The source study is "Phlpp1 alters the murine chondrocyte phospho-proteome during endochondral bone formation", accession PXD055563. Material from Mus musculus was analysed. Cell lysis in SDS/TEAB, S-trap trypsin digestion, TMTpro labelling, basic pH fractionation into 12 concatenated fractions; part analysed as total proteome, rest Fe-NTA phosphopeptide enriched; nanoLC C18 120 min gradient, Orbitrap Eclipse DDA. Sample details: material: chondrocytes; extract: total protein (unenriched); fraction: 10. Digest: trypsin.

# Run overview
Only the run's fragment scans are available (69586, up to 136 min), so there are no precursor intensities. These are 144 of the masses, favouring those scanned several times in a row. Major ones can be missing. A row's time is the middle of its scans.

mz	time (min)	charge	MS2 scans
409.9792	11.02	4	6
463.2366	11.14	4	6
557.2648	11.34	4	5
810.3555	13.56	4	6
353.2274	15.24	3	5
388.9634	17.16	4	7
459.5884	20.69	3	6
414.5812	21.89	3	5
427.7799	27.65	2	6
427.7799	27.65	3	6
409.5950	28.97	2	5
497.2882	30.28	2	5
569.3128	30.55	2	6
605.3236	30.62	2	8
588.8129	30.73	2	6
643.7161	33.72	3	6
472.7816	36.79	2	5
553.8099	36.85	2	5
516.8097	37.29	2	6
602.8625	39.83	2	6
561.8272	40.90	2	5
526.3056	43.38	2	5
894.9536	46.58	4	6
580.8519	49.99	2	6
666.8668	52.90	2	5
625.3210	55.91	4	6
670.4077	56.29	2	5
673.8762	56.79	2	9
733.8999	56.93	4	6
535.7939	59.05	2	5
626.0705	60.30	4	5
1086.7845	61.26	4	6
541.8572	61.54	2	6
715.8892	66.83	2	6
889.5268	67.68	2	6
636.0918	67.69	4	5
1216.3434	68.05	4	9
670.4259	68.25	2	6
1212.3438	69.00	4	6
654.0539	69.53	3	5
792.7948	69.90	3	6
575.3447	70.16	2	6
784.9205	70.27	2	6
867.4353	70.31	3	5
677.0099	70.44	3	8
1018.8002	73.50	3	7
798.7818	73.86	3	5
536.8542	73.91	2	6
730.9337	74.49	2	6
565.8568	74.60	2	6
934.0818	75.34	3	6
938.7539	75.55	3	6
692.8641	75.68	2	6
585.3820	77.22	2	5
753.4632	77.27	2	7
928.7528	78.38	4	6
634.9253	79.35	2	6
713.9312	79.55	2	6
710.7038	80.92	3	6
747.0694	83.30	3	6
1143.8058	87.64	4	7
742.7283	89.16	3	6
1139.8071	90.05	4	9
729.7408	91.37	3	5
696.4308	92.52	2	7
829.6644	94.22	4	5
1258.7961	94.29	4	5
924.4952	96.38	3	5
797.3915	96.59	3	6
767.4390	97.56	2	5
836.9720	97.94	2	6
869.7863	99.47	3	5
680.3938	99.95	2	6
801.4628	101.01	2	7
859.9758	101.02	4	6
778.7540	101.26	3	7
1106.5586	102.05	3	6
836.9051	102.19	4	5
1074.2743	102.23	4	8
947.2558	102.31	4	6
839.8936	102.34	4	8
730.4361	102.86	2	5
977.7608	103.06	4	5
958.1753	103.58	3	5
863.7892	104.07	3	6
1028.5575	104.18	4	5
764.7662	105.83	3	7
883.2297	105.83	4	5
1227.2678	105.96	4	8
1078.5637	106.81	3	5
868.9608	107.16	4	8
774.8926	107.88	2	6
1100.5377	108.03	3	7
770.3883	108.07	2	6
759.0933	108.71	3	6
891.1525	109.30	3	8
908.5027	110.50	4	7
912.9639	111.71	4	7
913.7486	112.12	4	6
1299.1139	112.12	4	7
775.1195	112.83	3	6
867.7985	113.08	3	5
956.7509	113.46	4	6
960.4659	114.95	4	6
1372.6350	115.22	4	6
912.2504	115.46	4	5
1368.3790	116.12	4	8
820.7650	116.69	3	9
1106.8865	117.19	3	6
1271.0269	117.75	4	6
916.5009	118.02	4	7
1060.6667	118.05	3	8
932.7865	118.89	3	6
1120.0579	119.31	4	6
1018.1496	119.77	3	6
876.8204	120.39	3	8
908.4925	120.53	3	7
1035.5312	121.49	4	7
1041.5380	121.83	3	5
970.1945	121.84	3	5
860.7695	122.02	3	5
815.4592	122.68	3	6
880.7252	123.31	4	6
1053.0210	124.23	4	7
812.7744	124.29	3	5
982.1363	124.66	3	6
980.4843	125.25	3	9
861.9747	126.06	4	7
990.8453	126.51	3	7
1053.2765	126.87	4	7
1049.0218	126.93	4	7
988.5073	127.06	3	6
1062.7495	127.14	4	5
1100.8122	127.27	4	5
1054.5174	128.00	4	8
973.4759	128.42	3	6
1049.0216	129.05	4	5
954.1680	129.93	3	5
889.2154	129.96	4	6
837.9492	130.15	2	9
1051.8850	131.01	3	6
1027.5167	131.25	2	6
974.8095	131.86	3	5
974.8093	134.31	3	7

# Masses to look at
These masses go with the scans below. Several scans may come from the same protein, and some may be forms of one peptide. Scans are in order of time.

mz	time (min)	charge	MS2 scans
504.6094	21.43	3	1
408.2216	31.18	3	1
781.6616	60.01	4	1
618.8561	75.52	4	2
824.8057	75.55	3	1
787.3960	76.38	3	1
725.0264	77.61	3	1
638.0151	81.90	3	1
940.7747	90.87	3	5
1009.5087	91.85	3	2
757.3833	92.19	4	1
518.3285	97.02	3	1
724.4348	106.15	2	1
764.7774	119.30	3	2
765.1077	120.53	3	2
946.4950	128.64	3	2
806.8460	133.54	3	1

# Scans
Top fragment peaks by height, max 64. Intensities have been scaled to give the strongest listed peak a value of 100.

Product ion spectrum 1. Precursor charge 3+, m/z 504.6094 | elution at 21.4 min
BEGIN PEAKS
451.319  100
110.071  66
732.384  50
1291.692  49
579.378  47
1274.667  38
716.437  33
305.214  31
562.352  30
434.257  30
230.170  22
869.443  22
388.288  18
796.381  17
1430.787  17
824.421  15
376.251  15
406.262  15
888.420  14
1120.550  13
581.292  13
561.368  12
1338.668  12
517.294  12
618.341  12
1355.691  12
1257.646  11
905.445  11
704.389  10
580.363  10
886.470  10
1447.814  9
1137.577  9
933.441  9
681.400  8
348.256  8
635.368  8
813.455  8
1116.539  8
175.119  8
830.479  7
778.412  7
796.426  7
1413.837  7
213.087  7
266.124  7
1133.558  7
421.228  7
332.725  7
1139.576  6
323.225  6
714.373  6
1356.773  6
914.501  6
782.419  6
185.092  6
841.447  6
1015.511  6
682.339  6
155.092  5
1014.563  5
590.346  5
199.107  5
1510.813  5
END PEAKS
Candidates:
1. (tmtpro)-EM(ox)TNHQK(tmtpro): very strong, 99%
Protein: Kinesin-1 heavy chain (Kif5b, Q61768)
What each peak is:
| m/z | ion |
|---|---|
| 110.071 | Imm-H |
| 305.214 | intact tag |
| 406.262 | a1 |
| 434.257 | b1 |
| 451.319 | y1 |
| 517.294 | b2-CH4SO |
| 561.368 | y2-H2O |
| 562.352 | y2-NH3 |
| 579.378 | y2 |
| 581.292 | b2 |
| 618.341 | b3-CH4SO |
| 682.339 | b3 |
| 716.437 | y3 |
| 732.384 | b4-CH4SO |
| 796.381 | b4 |
| 813.455 | y4-NH3 |
| 830.479 | y4 |
| 869.443 | b5-CH4SO |
| 905.445 | a5 |
| 914.501 | y5-NH3 |
| 933.441 | b5 |
| 1014.563 | y6-CH4SO |

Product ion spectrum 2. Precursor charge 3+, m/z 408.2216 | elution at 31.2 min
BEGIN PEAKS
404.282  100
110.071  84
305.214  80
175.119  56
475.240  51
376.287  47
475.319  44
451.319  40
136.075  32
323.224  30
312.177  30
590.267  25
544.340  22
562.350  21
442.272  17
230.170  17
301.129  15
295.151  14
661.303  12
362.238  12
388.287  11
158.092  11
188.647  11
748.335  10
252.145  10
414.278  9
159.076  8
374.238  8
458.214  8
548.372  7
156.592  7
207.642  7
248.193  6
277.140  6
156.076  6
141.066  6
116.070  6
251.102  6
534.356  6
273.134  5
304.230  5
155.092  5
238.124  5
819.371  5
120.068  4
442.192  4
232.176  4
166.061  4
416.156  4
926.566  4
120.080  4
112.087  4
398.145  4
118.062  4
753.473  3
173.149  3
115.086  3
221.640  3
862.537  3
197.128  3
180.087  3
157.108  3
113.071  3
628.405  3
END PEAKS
Candidates:
1. (tmtpro)-VASADYHR: very strong, 99%
Protein: Mortality factor 4-like protein 2 (Morf4l2, Q9R0Q4)
What each peak is:
| m/z | ion |
|---|---|
| 110.071 | Imm-H |
| 112.087 | Imm-R-NH3 |
| 136.075 | Imm-Y |
| 141.066 | int(AS-H2O) |
| 156.592 | y2²⁺ |
| 157.108 | y1-H2O |
| 158.092 | y1-NH3 |
| 159.076 | int(AS) |
| 175.119 | y1 |
| 238.124 | y3²⁺ |
| 273.134 | int(YH-CO) |
| 295.151 | y2-NH3 |
| 301.129 | int(YH) |
| 305.214 | intact tag |
| 312.177 | y2 |
| 376.287 | a1 |
| 404.282 | b1 |
| 416.156 | int(DYH) |
| 458.214 | y3-NH3 |
| 475.240 | y3 |
| 475.319 | b2 |
| 534.356 | a3 |
| 544.340 | b3-H2O |
| 562.350 | b3 |
| 590.267 | y4 |
| 661.303 | y5 |
| 748.335 | y6 |
| 819.371 | y7 |

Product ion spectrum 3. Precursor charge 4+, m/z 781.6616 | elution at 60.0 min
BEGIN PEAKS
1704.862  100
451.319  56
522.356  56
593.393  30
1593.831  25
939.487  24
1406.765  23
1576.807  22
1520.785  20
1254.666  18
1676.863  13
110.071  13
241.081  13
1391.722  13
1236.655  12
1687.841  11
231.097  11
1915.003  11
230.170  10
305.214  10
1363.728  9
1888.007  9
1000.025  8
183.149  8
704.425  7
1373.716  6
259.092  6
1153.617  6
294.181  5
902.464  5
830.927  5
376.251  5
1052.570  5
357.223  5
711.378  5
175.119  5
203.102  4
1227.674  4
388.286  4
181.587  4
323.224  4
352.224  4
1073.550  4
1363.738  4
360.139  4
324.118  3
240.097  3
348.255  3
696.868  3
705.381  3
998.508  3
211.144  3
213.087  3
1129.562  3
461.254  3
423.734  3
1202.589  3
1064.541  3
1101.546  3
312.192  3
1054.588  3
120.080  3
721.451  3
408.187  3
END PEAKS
Candidates: no reliable match

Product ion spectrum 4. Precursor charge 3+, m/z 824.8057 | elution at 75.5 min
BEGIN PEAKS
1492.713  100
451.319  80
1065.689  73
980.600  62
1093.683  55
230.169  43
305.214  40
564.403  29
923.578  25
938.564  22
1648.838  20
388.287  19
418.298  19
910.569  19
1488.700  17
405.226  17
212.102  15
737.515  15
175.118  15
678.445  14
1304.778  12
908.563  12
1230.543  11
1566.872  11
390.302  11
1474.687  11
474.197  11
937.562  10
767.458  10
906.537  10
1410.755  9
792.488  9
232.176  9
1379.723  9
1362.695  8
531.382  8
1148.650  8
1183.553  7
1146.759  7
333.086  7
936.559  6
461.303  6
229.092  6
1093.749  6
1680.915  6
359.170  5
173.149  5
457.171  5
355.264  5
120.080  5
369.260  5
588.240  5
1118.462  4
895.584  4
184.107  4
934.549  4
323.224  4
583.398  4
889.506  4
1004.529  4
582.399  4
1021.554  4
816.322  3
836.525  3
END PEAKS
Candidates:
1. (tmtpro)-K(tmtpro)GEGLPNFDNNNIK(tmtpro): very strong, 99%
Protein: DnaJ homolog subfamily B member 11 (Dnajb11, Q99KV1)
What each peak is:
| m/z | ion |
|---|---|
| 120.080 | Imm-F |
| 305.214 | intact tag |
| 359.170 | int(PNF) |
| 369.260 | b1²⁺ |
| 451.319 | y1 |
| 474.197 | int(PNFD) |
| 564.403 | y2 |
| 588.240 | int(PNFDN) |
| 678.445 | y3 |
| 737.515 | b1 |
| 792.488 | y4 |
| 889.506 | y5-NH3 |
| 895.584 | a3 |
| 906.537 | y5 |
| 923.578 | b3 |
| 980.600 | b4 |
| 1004.529 | y6-NH3 |
| 1021.554 | y6 |
| 1065.689 | a5 |
| 1093.683 | b5 |
| 1304.778 | b7 |
| 1362.695 | y9-NH3 |
| 1379.723 | y9 |
| 1566.872 | b9 |
| 1680.915 | b10 |

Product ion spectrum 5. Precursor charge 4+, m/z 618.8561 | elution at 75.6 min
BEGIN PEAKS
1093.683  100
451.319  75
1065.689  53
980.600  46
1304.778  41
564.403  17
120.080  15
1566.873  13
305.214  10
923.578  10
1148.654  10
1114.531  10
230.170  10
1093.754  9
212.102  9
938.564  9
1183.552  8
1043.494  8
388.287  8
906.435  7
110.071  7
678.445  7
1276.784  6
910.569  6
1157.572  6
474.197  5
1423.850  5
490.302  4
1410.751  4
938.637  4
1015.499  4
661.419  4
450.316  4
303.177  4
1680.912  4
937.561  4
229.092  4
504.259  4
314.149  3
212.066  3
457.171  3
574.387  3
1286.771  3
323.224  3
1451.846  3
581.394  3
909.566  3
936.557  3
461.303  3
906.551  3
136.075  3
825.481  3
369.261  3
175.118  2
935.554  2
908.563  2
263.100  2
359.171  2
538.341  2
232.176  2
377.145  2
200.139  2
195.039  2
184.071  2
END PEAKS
The same neutral mass as scan 4, at another charge and at about the same time. Recurring here: that scan's b4, b5, b7, b9, b10, y1, y2 and y3.
Candidates:
1. (tmtpro)-K(tmtpro)GEGLPNFDNNNIK(tmtpro): very strong, 99%
Protein: DnaJ homolog subfamily B member 11 (Dnajb11, Q99KV1)
What each peak is:
| m/z | ion |
|---|---|
| 120.080 | Imm-F |
| 212.102 | int(PN) |
| 229.092 | int(NN) |
| 263.100 | int(FD) |
| 305.214 | intact tag |
| 359.171 | int(PNF) |
| 369.261 | b1²⁺ |
| 377.145 | int(NFD) |
| 451.319 | y1 |
| 474.197 | int(PNFD) |
| 538.341 | b5-H2O²⁺ |
| 564.403 | y2 |
| 661.419 | y3-NH3 |
| 678.445 | y3 |
| 923.578 | b3 |
| 980.600 | b4 |
| 1065.689 | a5 |
| 1093.683 | b5 |
| 1276.784 | a7 |
| 1286.771 | b7-H2O |
| 1304.778 | b7 |
| 1423.850 | a8 |
| 1451.846 | b8 |
| 1566.873 | b9 |
| 1680.912 | b10 |

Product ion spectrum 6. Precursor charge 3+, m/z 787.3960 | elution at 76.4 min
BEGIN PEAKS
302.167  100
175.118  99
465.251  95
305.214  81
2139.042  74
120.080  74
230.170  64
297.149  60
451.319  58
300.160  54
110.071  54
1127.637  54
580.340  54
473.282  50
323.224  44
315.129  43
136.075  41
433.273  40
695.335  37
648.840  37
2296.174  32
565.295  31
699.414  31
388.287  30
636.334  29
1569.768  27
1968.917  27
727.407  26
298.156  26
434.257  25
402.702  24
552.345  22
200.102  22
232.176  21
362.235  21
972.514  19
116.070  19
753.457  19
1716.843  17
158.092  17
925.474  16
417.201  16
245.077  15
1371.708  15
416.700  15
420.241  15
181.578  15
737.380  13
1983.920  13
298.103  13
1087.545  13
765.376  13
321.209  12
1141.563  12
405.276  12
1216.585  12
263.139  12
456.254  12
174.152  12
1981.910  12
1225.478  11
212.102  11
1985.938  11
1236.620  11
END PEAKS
Candidates:
1. (tmtpro)-GAFFM(ox)DEDEEVYK(tmtpro)R: very strong, 99%
Protein: Microfibrillar-associated protein 1A (Mfap1a, C0HKD8)
What each peak is:
| m/z | ion |
|---|---|
| 120.080 | Imm-F |
| 136.075 | Imm-Y |
| 158.092 | y1-NH3 |
| 175.118 | y1 |
| 305.214 | intact tag |
| 362.235 | b1 |
| 405.276 | a2 |
| 433.273 | b2 |
| 552.345 | a3 |
| 580.340 | b3 |
| 699.414 | a4 |
| 727.407 | b4 |
| 753.457 | y3-NH3 |
| 925.474 | b6-CH4SO |
| 1127.637 | y6 |
| 1371.708 | y8 |
| 1569.768 | y10-CH4SO |
| 1716.843 | y11-CH4SO |
| 1981.910 | y13-NH3 |

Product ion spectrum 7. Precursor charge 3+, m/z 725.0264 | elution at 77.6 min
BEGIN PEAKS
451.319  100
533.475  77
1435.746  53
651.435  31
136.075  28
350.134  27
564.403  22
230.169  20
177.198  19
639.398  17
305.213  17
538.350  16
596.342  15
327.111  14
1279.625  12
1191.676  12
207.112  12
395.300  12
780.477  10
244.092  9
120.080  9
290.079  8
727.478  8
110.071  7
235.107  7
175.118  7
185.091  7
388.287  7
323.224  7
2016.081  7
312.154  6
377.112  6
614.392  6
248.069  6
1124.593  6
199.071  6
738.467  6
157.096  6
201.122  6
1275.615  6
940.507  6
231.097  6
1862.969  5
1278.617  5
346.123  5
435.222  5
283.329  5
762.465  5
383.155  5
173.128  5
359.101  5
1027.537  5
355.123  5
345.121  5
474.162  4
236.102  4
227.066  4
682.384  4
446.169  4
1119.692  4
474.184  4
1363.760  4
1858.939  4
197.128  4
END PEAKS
Candidates:
1. YADLTEDQLPSC(cam)ESLK(tmtpro): very strong, 99%
Protein: Phosphoglycerate mutase 1 (Pgam1, Q9DBJ1)
What each peak is:
| m/z | ion |
|---|---|
| 136.075 | Imm-Y |
| 207.112 | a2 |
| 235.107 | b2 |
| 305.213 | intact tag |
| 327.111 | int(PSC(cam)-H2O) |
| 345.121 | int(PSC(cam)) |
| 346.123 | int(TED) |
| 350.134 | b3 |
| 359.101 | int(SC(cam)E-H2O) |
| 377.112 | int(SC(cam)E) |
| 451.319 | y1 |
| 474.162 | int(PSC(cam)E) |
| 474.184 | int(TEDQ) |
| 564.403 | y2 |
| 651.435 | y3 |
| 762.465 | y4-H2O |
| 780.477 | y4 |
| 940.507 | y5 |
| 1027.537 | y6 |
| 1124.593 | y7 |

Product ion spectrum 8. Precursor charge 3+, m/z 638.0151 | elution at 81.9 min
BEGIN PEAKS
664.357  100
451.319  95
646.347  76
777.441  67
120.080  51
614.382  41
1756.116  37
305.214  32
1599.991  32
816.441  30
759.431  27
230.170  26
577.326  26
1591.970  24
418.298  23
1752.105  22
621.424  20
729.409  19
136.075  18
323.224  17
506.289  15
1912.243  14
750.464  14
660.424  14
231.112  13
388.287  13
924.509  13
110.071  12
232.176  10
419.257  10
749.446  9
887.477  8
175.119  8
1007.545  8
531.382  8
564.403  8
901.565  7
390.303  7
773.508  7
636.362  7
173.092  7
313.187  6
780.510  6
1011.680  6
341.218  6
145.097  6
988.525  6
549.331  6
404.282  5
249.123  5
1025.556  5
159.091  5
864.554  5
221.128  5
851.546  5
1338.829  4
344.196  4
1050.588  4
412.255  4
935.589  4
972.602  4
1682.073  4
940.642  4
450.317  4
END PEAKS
Candidates:
1. (tmtpro)-NSASLFTASDYK(tmtpro): very strong, 99%
Protein: Mortality factor 4-like protein 2 (Morf4l2, Q9R0Q4)
What each peak is:
| m/z | ion |
|---|---|
| 120.080 | Imm-F |
| 136.075 | Imm-Y |
| 145.097 | int(TA-CO) |
| 173.092 | int(TA) |
| 221.128 | int(FT-CO) |
| 231.112 | int(FT-H2O) |
| 249.123 | int(FT) |
| 305.214 | intact tag |
| 419.257 | b1 |
| 451.319 | y1 |
| 506.289 | b2 |
| 549.331 | a3 |
| 577.326 | b3 |
| 614.382 | y2 |
| 636.362 | a4 |
| 646.347 | b4-H2O |
| 664.357 | b4 |
| 729.409 | y3 |
| 749.446 | a5 |
| 759.431 | b5-H2O |
| 777.441 | b5 |
| 816.441 | y4 |
| 887.477 | y5 |
| 924.509 | b6 |
| 988.525 | y6 |
| 1007.545 | b7-H2O |
| 1025.556 | b7 |

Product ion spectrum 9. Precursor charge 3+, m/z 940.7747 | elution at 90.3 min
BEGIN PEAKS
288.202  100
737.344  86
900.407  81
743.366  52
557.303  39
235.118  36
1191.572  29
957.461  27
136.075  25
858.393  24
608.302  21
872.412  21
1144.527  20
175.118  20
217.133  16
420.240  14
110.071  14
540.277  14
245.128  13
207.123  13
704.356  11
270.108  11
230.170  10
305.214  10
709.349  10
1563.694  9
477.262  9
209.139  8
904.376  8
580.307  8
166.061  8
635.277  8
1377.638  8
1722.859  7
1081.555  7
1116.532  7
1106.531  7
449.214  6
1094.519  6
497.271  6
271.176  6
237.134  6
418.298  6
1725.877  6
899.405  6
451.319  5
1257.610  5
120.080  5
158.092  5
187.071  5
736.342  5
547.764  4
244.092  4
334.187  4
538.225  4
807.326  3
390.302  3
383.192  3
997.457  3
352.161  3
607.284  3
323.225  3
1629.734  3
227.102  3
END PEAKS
Candidates:
1. (tmtpro)-DGMEYPFIGEGEPHVDGEPGDLR: very strong, 99%
Protein: DnaJ homolog subfamily B member 11 (Dnajb11, Q99KV1)
What each peak is:
| m/z | ion |
|---|---|
| 110.071 | Imm-H |
| 120.080 | Imm-F |
| 136.075 | Imm-Y |
| 158.092 | y1-NH3 |
| 175.118 | y1 |
| 187.071 | int(GE) |
| 207.123 | int(PH-CO) |
| 209.139 | int(HV-CO) |
| 217.133 | int(PF-CO) |
| 227.102 | int(EP) |
| 235.118 | int(PH) |
| 237.134 | int(HV) |
| 244.092 | int(GEG) |
| 245.128 | int(PF) |
| 270.108 | int(PGD) |
| 271.176 | y2-NH3 |
| 288.202 | y2 |
| 305.214 | intact tag |
| 334.187 | int(PHV) |
| 352.161 | int(HVD) |
| 383.192 | int(PGDL) |
| 420.240 | b1 |
| 449.214 | int(PHVD) |
| 477.262 | b2 |
| 540.277 | y5-NH3 |
| 547.764 | y10²⁺ |
| 557.303 | y5 |
| 580.307 | a3 |
| 608.302 | b3 |
| 635.277 | int(PHVDGE) |
| 709.349 | a4 |
| 737.344 | b4 |
| 743.366 | y7 |
| 858.393 | y8 |
| 872.412 | a5 |
| 900.407 | b5 |
| 957.461 | y9 |
| 997.457 | b6 |
| 1094.519 | y10 |
| 1116.532 | a7 |
| 1144.527 | b7 |
| 1191.572 | y11 |
| 1257.610 | b8 |
| 1377.638 | y13 |
| 1563.694 | y15 |
| 1629.734 | b12 |

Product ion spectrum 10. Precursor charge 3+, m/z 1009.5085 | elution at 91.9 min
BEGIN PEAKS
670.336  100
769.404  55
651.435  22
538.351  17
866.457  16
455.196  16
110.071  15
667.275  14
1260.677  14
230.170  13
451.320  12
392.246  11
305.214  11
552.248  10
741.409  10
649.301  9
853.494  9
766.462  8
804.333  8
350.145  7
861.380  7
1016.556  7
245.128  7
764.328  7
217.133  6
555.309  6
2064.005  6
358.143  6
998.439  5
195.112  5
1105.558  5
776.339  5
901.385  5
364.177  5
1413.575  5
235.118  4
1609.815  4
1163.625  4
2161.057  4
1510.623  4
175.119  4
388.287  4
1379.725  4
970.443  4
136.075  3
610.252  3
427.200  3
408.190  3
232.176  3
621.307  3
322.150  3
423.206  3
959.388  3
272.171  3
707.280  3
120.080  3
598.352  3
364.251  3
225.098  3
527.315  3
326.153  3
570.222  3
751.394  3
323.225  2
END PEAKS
Candidates:
1. (tmtpro)-SYDVPPPPMEPDHPFYSN(deam)ISK(tmtpro): very strong, 99%
Protein: Phosphoglycerate mutase 1 (Pgam1, Q9DBJ1)
What each peak is:
| m/z | ion |
|---|---|
| 110.071 | Imm-H |
| 120.080 | Imm-F |
| 136.075 | Imm-Y |
| 195.112 | int(PP) |
| 217.133 | int(PF-CO) |
| 235.118 | int(HP) |
| 245.128 | int(PF) |
| 305.214 | intact tag |
| 326.153 | int(PPM) |
| 350.145 | int(PDH) |
| 358.143 | int(PME) |
| 364.251 | a1 |
| 392.246 | b1 |
| 408.190 | int(PFY) |
| 423.206 | int(PPPM) |
| 451.320 | y1 |
| 455.196 | int(PPME) |
| 527.315 | a2 |
| 538.351 | y2 |
| 552.248 | int(PPPME) |
| 555.309 | b2 |
| 570.222 | int(PMEPD) |
| 610.252 | int(PFYSN(deam)) |
| 649.301 | int(PPPPME) |
| 651.435 | y3 |
| 667.275 | int(PPMEPD) |
| 670.336 | b3 |
| 707.280 | int(PMEPDH) |
| 741.409 | a4 |
| 751.394 | b4-H2O |
| 766.462 | y4 |
| 769.404 | b4 |
| 853.494 | y5 |
| 866.457 | b5 |
| 1016.556 | y6 |
| 1163.625 | y7 |
| 1260.677 | y8 |
| 1379.725 | y9-H2O |
| 1609.815 | y11 |
| 2064.005 | y15 |
| 2161.057 | y16 |

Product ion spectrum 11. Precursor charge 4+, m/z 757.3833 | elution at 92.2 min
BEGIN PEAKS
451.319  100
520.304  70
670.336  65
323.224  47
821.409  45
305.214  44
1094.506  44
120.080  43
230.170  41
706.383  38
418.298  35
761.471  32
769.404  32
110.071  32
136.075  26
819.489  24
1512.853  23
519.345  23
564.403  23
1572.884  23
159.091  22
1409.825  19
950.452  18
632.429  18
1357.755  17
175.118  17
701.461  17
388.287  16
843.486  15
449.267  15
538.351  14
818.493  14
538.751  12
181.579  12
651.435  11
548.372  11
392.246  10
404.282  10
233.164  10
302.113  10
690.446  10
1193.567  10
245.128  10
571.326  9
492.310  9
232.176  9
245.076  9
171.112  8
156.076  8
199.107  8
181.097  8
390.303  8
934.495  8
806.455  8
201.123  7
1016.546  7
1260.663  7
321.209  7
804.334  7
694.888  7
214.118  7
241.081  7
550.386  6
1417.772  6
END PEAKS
The same neutral mass as scan 10, at another charge and at about the same time. Shared peaks include scan 10's b1, b3, b4, y1, y2 and y3.
Candidates:
1. (tmtpro)-SYDVPPPPMEPDHPFYSN(deam)ISK(tmtpro): strong, 85%
Protein: Phosphoglycerate mutase 1 (Pgam1, Q9DBJ1)
What each peak is:
| m/z | ion |
|---|---|
| 110.071 | Imm-H |
| 120.080 | Imm-F |
| 136.075 | Imm-Y |
| 305.214 | intact tag |
| 392.246 | b1 |
| 451.319 | y1 |
| 538.351 | y2 |
| 651.435 | y3 |
| 670.336 | b3 |
| 769.404 | b4 |

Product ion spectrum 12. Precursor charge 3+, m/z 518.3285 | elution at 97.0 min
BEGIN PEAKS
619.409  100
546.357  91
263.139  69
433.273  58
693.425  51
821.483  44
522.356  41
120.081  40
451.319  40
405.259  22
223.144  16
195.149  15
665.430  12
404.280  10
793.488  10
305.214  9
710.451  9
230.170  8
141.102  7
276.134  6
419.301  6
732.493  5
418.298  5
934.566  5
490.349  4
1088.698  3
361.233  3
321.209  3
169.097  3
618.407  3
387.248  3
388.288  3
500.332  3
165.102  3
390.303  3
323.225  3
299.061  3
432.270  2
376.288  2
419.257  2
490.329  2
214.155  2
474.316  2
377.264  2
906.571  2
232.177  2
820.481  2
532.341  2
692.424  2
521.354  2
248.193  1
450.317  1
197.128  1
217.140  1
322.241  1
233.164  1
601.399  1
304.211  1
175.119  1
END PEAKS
Candidates:
1. (tmtpro)-QLFQLPAK(tmtpro): very strong, 99%
Protein: Mortality factor 4-like protein 2 (Morf4l2, Q9R0Q4)
What each peak is:
| m/z | ion |
|---|---|
| 120.081 | Imm-F |
| 141.102 | int(PA-CO) |
| 169.097 | int(PA) |
| 276.134 | int(FQ) |
| 305.214 | intact tag |
| 433.273 | b1 |
| 451.319 | y1 |
| 522.356 | y2 |
| 546.357 | b2 |
| 601.399 | y3-H2O |
| 619.409 | y3 |
| 665.430 | a3 |
| 693.425 | b3 |
| 732.493 | y4 |
| 793.488 | a4 |
| 821.483 | b4 |
| 906.571 | a5 |
| 934.566 | b5 |

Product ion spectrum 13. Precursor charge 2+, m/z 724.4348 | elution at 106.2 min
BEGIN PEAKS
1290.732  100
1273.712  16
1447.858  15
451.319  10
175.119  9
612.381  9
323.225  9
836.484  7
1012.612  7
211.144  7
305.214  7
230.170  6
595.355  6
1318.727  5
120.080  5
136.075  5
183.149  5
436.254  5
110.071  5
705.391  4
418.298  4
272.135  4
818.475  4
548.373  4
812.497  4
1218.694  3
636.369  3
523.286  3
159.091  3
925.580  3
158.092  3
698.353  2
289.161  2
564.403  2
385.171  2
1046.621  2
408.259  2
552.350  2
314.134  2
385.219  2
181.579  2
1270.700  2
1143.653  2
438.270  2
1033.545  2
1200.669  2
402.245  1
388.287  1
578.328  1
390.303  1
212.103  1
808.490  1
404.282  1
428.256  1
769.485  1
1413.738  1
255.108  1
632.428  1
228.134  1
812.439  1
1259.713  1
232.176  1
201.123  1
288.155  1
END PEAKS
Candidates:
1. (tmtpro)-MSLSLPLINR: very strong, 99%
Protein: GDH/6PGL endoplasmic bifunctional protein (H6pd, Q8CFX1)
What each peak is:
| m/z | ion |
|---|---|
| 158.092 | y1-NH3 |
| 175.119 | y1 |
| 272.135 | y2-NH3 |
| 288.155 | int(SLS) |
| 289.161 | y2 |
| 305.214 | intact tag |
| 385.219 | y3-NH3 |
| 402.245 | y3 |
| 408.259 | a1 |
| 436.254 | b1 |
| 438.270 | int(PLIN) |
| 523.286 | b2 |
| 595.355 | y5-NH3 |
| 612.381 | y5 |
| 636.369 | b3 |
| 705.391 | b4-H2O |
| 808.490 | a5 |
| 812.497 | y7 |
| 818.475 | b5-H2O |
| 836.484 | b5 |
| 925.580 | y8 |
| 1012.612 | y9 |
| 1046.621 | b7 |
| 1447.858 | parent |

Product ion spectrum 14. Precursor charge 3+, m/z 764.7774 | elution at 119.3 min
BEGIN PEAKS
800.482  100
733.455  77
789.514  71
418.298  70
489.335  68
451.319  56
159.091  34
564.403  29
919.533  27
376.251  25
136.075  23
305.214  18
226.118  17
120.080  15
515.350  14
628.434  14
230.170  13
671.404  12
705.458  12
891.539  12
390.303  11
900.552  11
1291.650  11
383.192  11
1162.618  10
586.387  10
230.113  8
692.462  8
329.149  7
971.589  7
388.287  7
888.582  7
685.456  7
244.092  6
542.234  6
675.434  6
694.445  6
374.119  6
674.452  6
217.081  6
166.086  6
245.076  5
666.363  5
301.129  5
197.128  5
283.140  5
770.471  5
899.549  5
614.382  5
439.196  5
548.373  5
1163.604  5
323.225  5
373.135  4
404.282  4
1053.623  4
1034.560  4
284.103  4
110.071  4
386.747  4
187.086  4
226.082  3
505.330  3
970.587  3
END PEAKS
Candidates:
1. (tmtpro)-ALPFWNEEIVPQIK(tmtpro): very strong, 99%
Protein: Phosphoglycerate mutase 1 (Pgam1, Q9DBJ1)
What each peak is:
| m/z | ion |
|---|---|
| 120.080 | Imm-F |
| 159.091 | Imm-W |
| 197.128 | int(VP) |
| 226.082 | int(NE-H2O) |
| 226.118 | int(PQ) |
| 244.092 | int(NE) |
| 301.129 | int(WN) |
| 305.214 | intact tag |
| 373.135 | int(NEE) |
| 376.251 | b1 |
| 386.747 | y4-NH3²⁺ |
| 451.319 | y1 |
| 489.335 | b2 |
| 564.403 | y2 |
| 586.387 | b3 |
| 674.452 | y3-H2O |
| 675.434 | y3-NH3 |
| 692.462 | y3 |
| 705.458 | a4 |
| 733.455 | b4 |
| 789.514 | y4 |
| 888.582 | y5 |
| 891.539 | a5 |
| 919.533 | b5 |
| 1162.618 | b7 |

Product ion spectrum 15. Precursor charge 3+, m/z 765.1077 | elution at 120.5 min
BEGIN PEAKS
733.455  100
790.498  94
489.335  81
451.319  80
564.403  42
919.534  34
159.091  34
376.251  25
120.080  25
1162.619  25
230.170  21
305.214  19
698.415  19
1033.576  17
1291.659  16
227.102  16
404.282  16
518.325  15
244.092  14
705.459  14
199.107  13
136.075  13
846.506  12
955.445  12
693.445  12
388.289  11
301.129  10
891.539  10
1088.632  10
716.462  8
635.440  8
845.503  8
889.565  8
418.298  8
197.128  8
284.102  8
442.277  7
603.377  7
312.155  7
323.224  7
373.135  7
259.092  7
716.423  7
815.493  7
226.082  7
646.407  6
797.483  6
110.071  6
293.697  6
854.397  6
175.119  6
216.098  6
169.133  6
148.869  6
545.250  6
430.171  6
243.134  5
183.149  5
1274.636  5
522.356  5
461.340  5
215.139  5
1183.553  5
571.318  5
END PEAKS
Compared with scan 14, the neutral mass is about 0.99 Da heavier. Recurring here: that scan's b1, b2, b4, b5, b7, y1 and y2. Moved by the same mass: scan 14's y3 to 693.445, y4 to 790.498, y5 to 889.565.
Candidates:
1. (tmtpro)-ALPFWNEEIVPQ(deam)IK(tmtpro): very strong, 99%
Protein: Phosphoglycerate mutase 1 (Pgam1, Q9DBJ1)
What each peak is:
| m/z | ion |
|---|---|
| 120.080 | Imm-F |
| 159.091 | Imm-W |
| 169.133 | int(VP-CO) |
| 197.128 | int(VP) |
| 199.107 | int(PQ(deam)-CO) |
| 215.139 | int(EI-CO) |
| 216.098 | int(NE-CO) |
| 226.082 | int(NE-H2O) |
| 227.102 | int(PQ(deam)) |
| 243.134 | int(EI) |
| 244.092 | int(NE) |
| 259.092 | int(EE) |
| 301.129 | int(WN) |
| 305.214 | intact tag |
| 373.135 | int(NEE) |
| 376.251 | b1 |
| 430.171 | int(WNE) |
| 451.319 | y1 |
| 461.340 | a2 |
| 489.335 | b2 |
| 545.250 | int(PFWN) |
| 564.403 | y2 |
| 693.445 | y3 |
| 705.459 | a4 |
| 733.455 | b4 |
| 790.498 | y4 |
| 889.565 | y5 |
| 891.539 | a5 |
| 919.534 | b5 |
| 1033.576 | b6 |
| 1162.619 | b7 |
| 1274.636 | b8-NH3 |
| 1291.659 | b8 |

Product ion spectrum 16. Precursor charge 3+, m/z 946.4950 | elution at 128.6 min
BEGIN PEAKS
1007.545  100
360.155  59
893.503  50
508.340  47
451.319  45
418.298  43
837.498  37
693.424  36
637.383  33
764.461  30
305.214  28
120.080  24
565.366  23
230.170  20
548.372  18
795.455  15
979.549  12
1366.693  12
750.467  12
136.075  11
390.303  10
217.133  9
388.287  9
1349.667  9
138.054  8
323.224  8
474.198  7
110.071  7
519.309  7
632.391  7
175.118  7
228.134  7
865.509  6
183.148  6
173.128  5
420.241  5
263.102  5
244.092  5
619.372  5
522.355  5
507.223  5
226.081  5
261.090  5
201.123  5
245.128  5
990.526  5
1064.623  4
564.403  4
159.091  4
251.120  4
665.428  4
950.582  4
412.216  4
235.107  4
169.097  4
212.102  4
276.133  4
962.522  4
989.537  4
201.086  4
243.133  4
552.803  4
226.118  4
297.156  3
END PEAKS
Candidates:
1. (tmtpro)-IFQAENPFDFMENISLEGK(tmtpro): very strong, 99%
Protein: Ribonucleoside-diphosphate reductase subunit M2 B (Rrm2b, Q6PEE3)
What each peak is:
| m/z | ion |
|---|---|
| 120.080 | Imm-F |
| 173.128 | int(IS-CO) |
| 201.086 | int(AE) |
| 201.123 | int(IS) |
| 212.102 | int(NP) |
| 217.133 | int(PF-CO) |
| 226.081 | int(EN-H2O) |
| 228.134 | int(NI) |
| 235.107 | int(FD-CO) |
| 243.133 | int(LE) |
| 244.092 | int(EN) |
| 245.128 | int(PF) |
| 261.090 | int(ME) |
| 263.102 | int(FD) |
| 276.133 | int(FQ) |
| 305.214 | intact tag |
| 360.155 | int(PFD) |
| 390.303 | a1 |
| 418.298 | b1 |
| 451.319 | y1 |
| 474.198 | int(NPFD) |
| 507.223 | int(PFDF) |
| 508.340 | y2 |
| 565.366 | b2 |
| 619.372 | y3-H2O |
| 637.383 | y3 |
| 665.428 | a3 |
| 693.424 | b3 |
| 750.467 | y4 |
| 764.461 | b4 |
| 837.498 | y5 |
| 865.509 | a5 |
| 893.503 | b5 |
| 950.582 | y6 |
| 979.549 | a6 |
| 989.537 | b6-H2O |
| 990.526 | b6-NH3 |
| 1007.545 | b6 |
| 1064.623 | y7 |
| 1349.667 | b9-NH3 |
| 1366.693 | b9 |

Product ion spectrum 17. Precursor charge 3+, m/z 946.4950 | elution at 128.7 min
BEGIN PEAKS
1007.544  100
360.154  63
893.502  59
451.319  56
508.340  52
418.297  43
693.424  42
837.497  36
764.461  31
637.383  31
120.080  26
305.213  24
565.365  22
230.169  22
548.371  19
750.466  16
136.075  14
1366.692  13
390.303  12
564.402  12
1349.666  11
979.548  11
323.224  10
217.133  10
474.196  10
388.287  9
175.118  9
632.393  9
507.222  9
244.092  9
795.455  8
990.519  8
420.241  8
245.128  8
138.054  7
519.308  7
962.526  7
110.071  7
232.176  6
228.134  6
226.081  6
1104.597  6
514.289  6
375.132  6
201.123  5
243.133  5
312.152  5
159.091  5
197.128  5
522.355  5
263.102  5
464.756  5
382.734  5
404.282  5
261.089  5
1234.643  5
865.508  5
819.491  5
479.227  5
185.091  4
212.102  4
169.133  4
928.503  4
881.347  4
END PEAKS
The same precursor as scan 16 and at about the same time. Recurring here: scan 16's b5, b6, b9, y1, y2, y3, y4 and y5.
Candidates:
1. (tmtpro)-IFQAENPFDFMENISLEGK(tmtpro): very strong, 99%
Protein: Ribonucleoside-diphosphate reductase subunit M2 B (Rrm2b, Q6PEE3)
What each peak is:
| m/z | ion |
|---|---|
| 120.080 | Imm-F |
| 201.123 | int(IS) |
| 212.102 | int(NP) |
| 217.133 | int(PF-CO) |
| 226.081 | int(EN-H2O) |
| 228.134 | int(NI) |
| 243.133 | int(LE) |
| 244.092 | int(EN) |
| 245.128 | int(PF) |
| 261.089 | int(ME) |
| 263.102 | int(FD) |
| 305.213 | intact tag |
| 360.154 | int(PFD) |
| 375.132 | int(MEN) |
| 390.303 | a1 |
| 418.297 | b1 |
| 451.319 | y1 |
| 474.196 | int(NPFD) |
| 507.222 | int(PFDF) |
| 508.340 | y2 |
| 565.365 | b2 |
| 637.383 | y3 |
| 693.424 | b3 |
| 750.466 | y4 |
| 764.461 | b4 |
| 819.491 | y5-H2O |
| 837.497 | y5 |
| 865.508 | a5 |
| 893.502 | b5 |
| 979.548 | a6 |
| 990.519 | b6-NH3 |
| 1007.544 | b6 |
| 1104.597 | b7 |
| 1234.643 | b8-NH3 |
| 1349.666 | b9-NH3 |
| 1366.692 | b9 |

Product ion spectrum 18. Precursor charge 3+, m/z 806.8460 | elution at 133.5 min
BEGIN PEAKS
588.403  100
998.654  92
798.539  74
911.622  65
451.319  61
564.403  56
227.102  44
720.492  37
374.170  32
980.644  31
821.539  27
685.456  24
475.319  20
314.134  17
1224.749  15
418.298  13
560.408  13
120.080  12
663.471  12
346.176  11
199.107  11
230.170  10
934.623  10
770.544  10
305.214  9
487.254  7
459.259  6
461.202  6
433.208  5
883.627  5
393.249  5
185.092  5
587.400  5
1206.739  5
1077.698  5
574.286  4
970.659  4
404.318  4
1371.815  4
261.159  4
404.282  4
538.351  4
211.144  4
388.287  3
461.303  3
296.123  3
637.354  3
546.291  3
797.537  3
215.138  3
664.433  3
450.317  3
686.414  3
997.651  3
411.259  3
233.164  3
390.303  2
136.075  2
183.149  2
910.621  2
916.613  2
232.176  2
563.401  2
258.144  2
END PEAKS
Candidates:
1. (tmtpro)-LGLPLLSPEFLLTGVLK(tmtpro): very strong, 99%
Protein: Mediator of DNA damage checkpoint protein 1 (Mdc1, Q5PSV9)
What each peak is:
| m/z | ion |
|---|---|
| 120.080 | Imm-F |
| 183.149 | int(LP-CO) |
| 185.092 | int(SP) |
| 199.107 | int(PE-CO) |
| 211.144 | int(LP) |
| 215.138 | int(LT) |
| 227.102 | int(PE) |
| 233.164 | int(FL-CO) |
| 258.144 | int(TGV) |
| 261.159 | int(FL) |
| 296.123 | int(SPE-H2O) |
| 305.214 | intact tag |
| 314.134 | int(SPE) |
| 374.170 | int(PEF) |
| 390.303 | a1 |
| 411.259 | int(PLLS) |
| 418.298 | b1 |
| 451.319 | y1 |
| 461.202 | int(SPEF) |
| 475.319 | b2 |
| 487.254 | int(PEFL) |
| 560.408 | a3 |
| 564.403 | y2 |
| 588.403 | b3 |
| 637.354 | int(PLLSPE) |
| 663.471 | y3 |
| 685.456 | b4 |
| 720.492 | y4 |
| 770.544 | a5 |
| 798.539 | b5 |
| 821.539 | y5 |
| 883.627 | a6 |
| 911.622 | b6 |
| 916.613 | y6-H2O |
| 934.623 | y6 |
| 970.659 | a7 |
| 980.644 | b7-H2O |
| 998.654 | b7 |
| 1077.698 | b8-H2O |
| 1206.739 | b9-H2O |
| 1224.749 | b9 |
| 1371.815 | b10 |

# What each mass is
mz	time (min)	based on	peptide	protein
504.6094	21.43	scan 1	(tmtpro)-EM(ox)TNHQK(tmtpro)	Kif5b
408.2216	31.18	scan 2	(tmtpro)-VASADYHR	Morf4l2
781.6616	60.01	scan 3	not assigned	-
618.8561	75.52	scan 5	(tmtpro)-K(tmtpro)GEGLPNFDNNNIK(tmtpro)	Dnajb11
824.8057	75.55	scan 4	(tmtpro)-K(tmtpro)GEGLPNFDNNNIK(tmtpro)	Dnajb11
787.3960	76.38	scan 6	(tmtpro)-GAFFM(ox)DEDEEVYK(tmtpro)R	Mfap1a
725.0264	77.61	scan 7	YADLTEDQLPSC(cam)ESLK(tmtpro)	Pgam1
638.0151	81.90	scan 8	(tmtpro)-NSASLFTASDYK(tmtpro)	Morf4l2
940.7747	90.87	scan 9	(tmtpro)-DGMEYPFIGEGEPHVDGEPGDLR	Dnajb11
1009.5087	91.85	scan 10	(tmtpro)-SYDVPPPPMEPDHPFYSN(deam)ISK(tmtpro)	Pgam1
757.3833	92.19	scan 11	(tmtpro)-SYDVPPPPMEPDHPFYSN(deam)ISK(tmtpro)	Pgam1
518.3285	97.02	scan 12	(tmtpro)-QLFQLPAK(tmtpro)	Morf4l2
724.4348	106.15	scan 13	(tmtpro)-MSLSLPLINR	H6pd
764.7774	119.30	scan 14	(tmtpro)-ALPFWNEEIVPQIK(tmtpro)	Pgam1
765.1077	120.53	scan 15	(tmtpro)-ALPFWNEEIVPQ(deam)IK(tmtpro)	Pgam1
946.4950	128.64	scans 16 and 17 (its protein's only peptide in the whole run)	(tmtpro)-IFQAENPFDFMENISLEGK(tmtpro)	Rrm2b (rests on one peptide)
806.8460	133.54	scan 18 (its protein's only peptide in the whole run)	(tmtpro)-LGLPLLSPEFLLTGVLK(tmtpro)	Mdc1 (rests on one peptide)

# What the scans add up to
- Scans 2, 8 and 12: 3 peptides of Mortality factor 4-like protein 2 (Morf4l2, Q9R0Q4). These scans cover residues 145-152 and 266-285 of its 288 residues.
- Scans 4, 5 and 9: 2 peptides of DnaJ homolog subfamily B member 11 (Dnajb11, Q99KV1). These scans cover residues 218-240 and 302-315 of its 358 residues.
- Scans 7, 10, 11, 14 and 15: 3 peptides of Phosphoglycerate mutase 1 (Pgam1, Q9DBJ1). These scans cover residues 118-138, 142-157 and 163-176 of its 254 residues.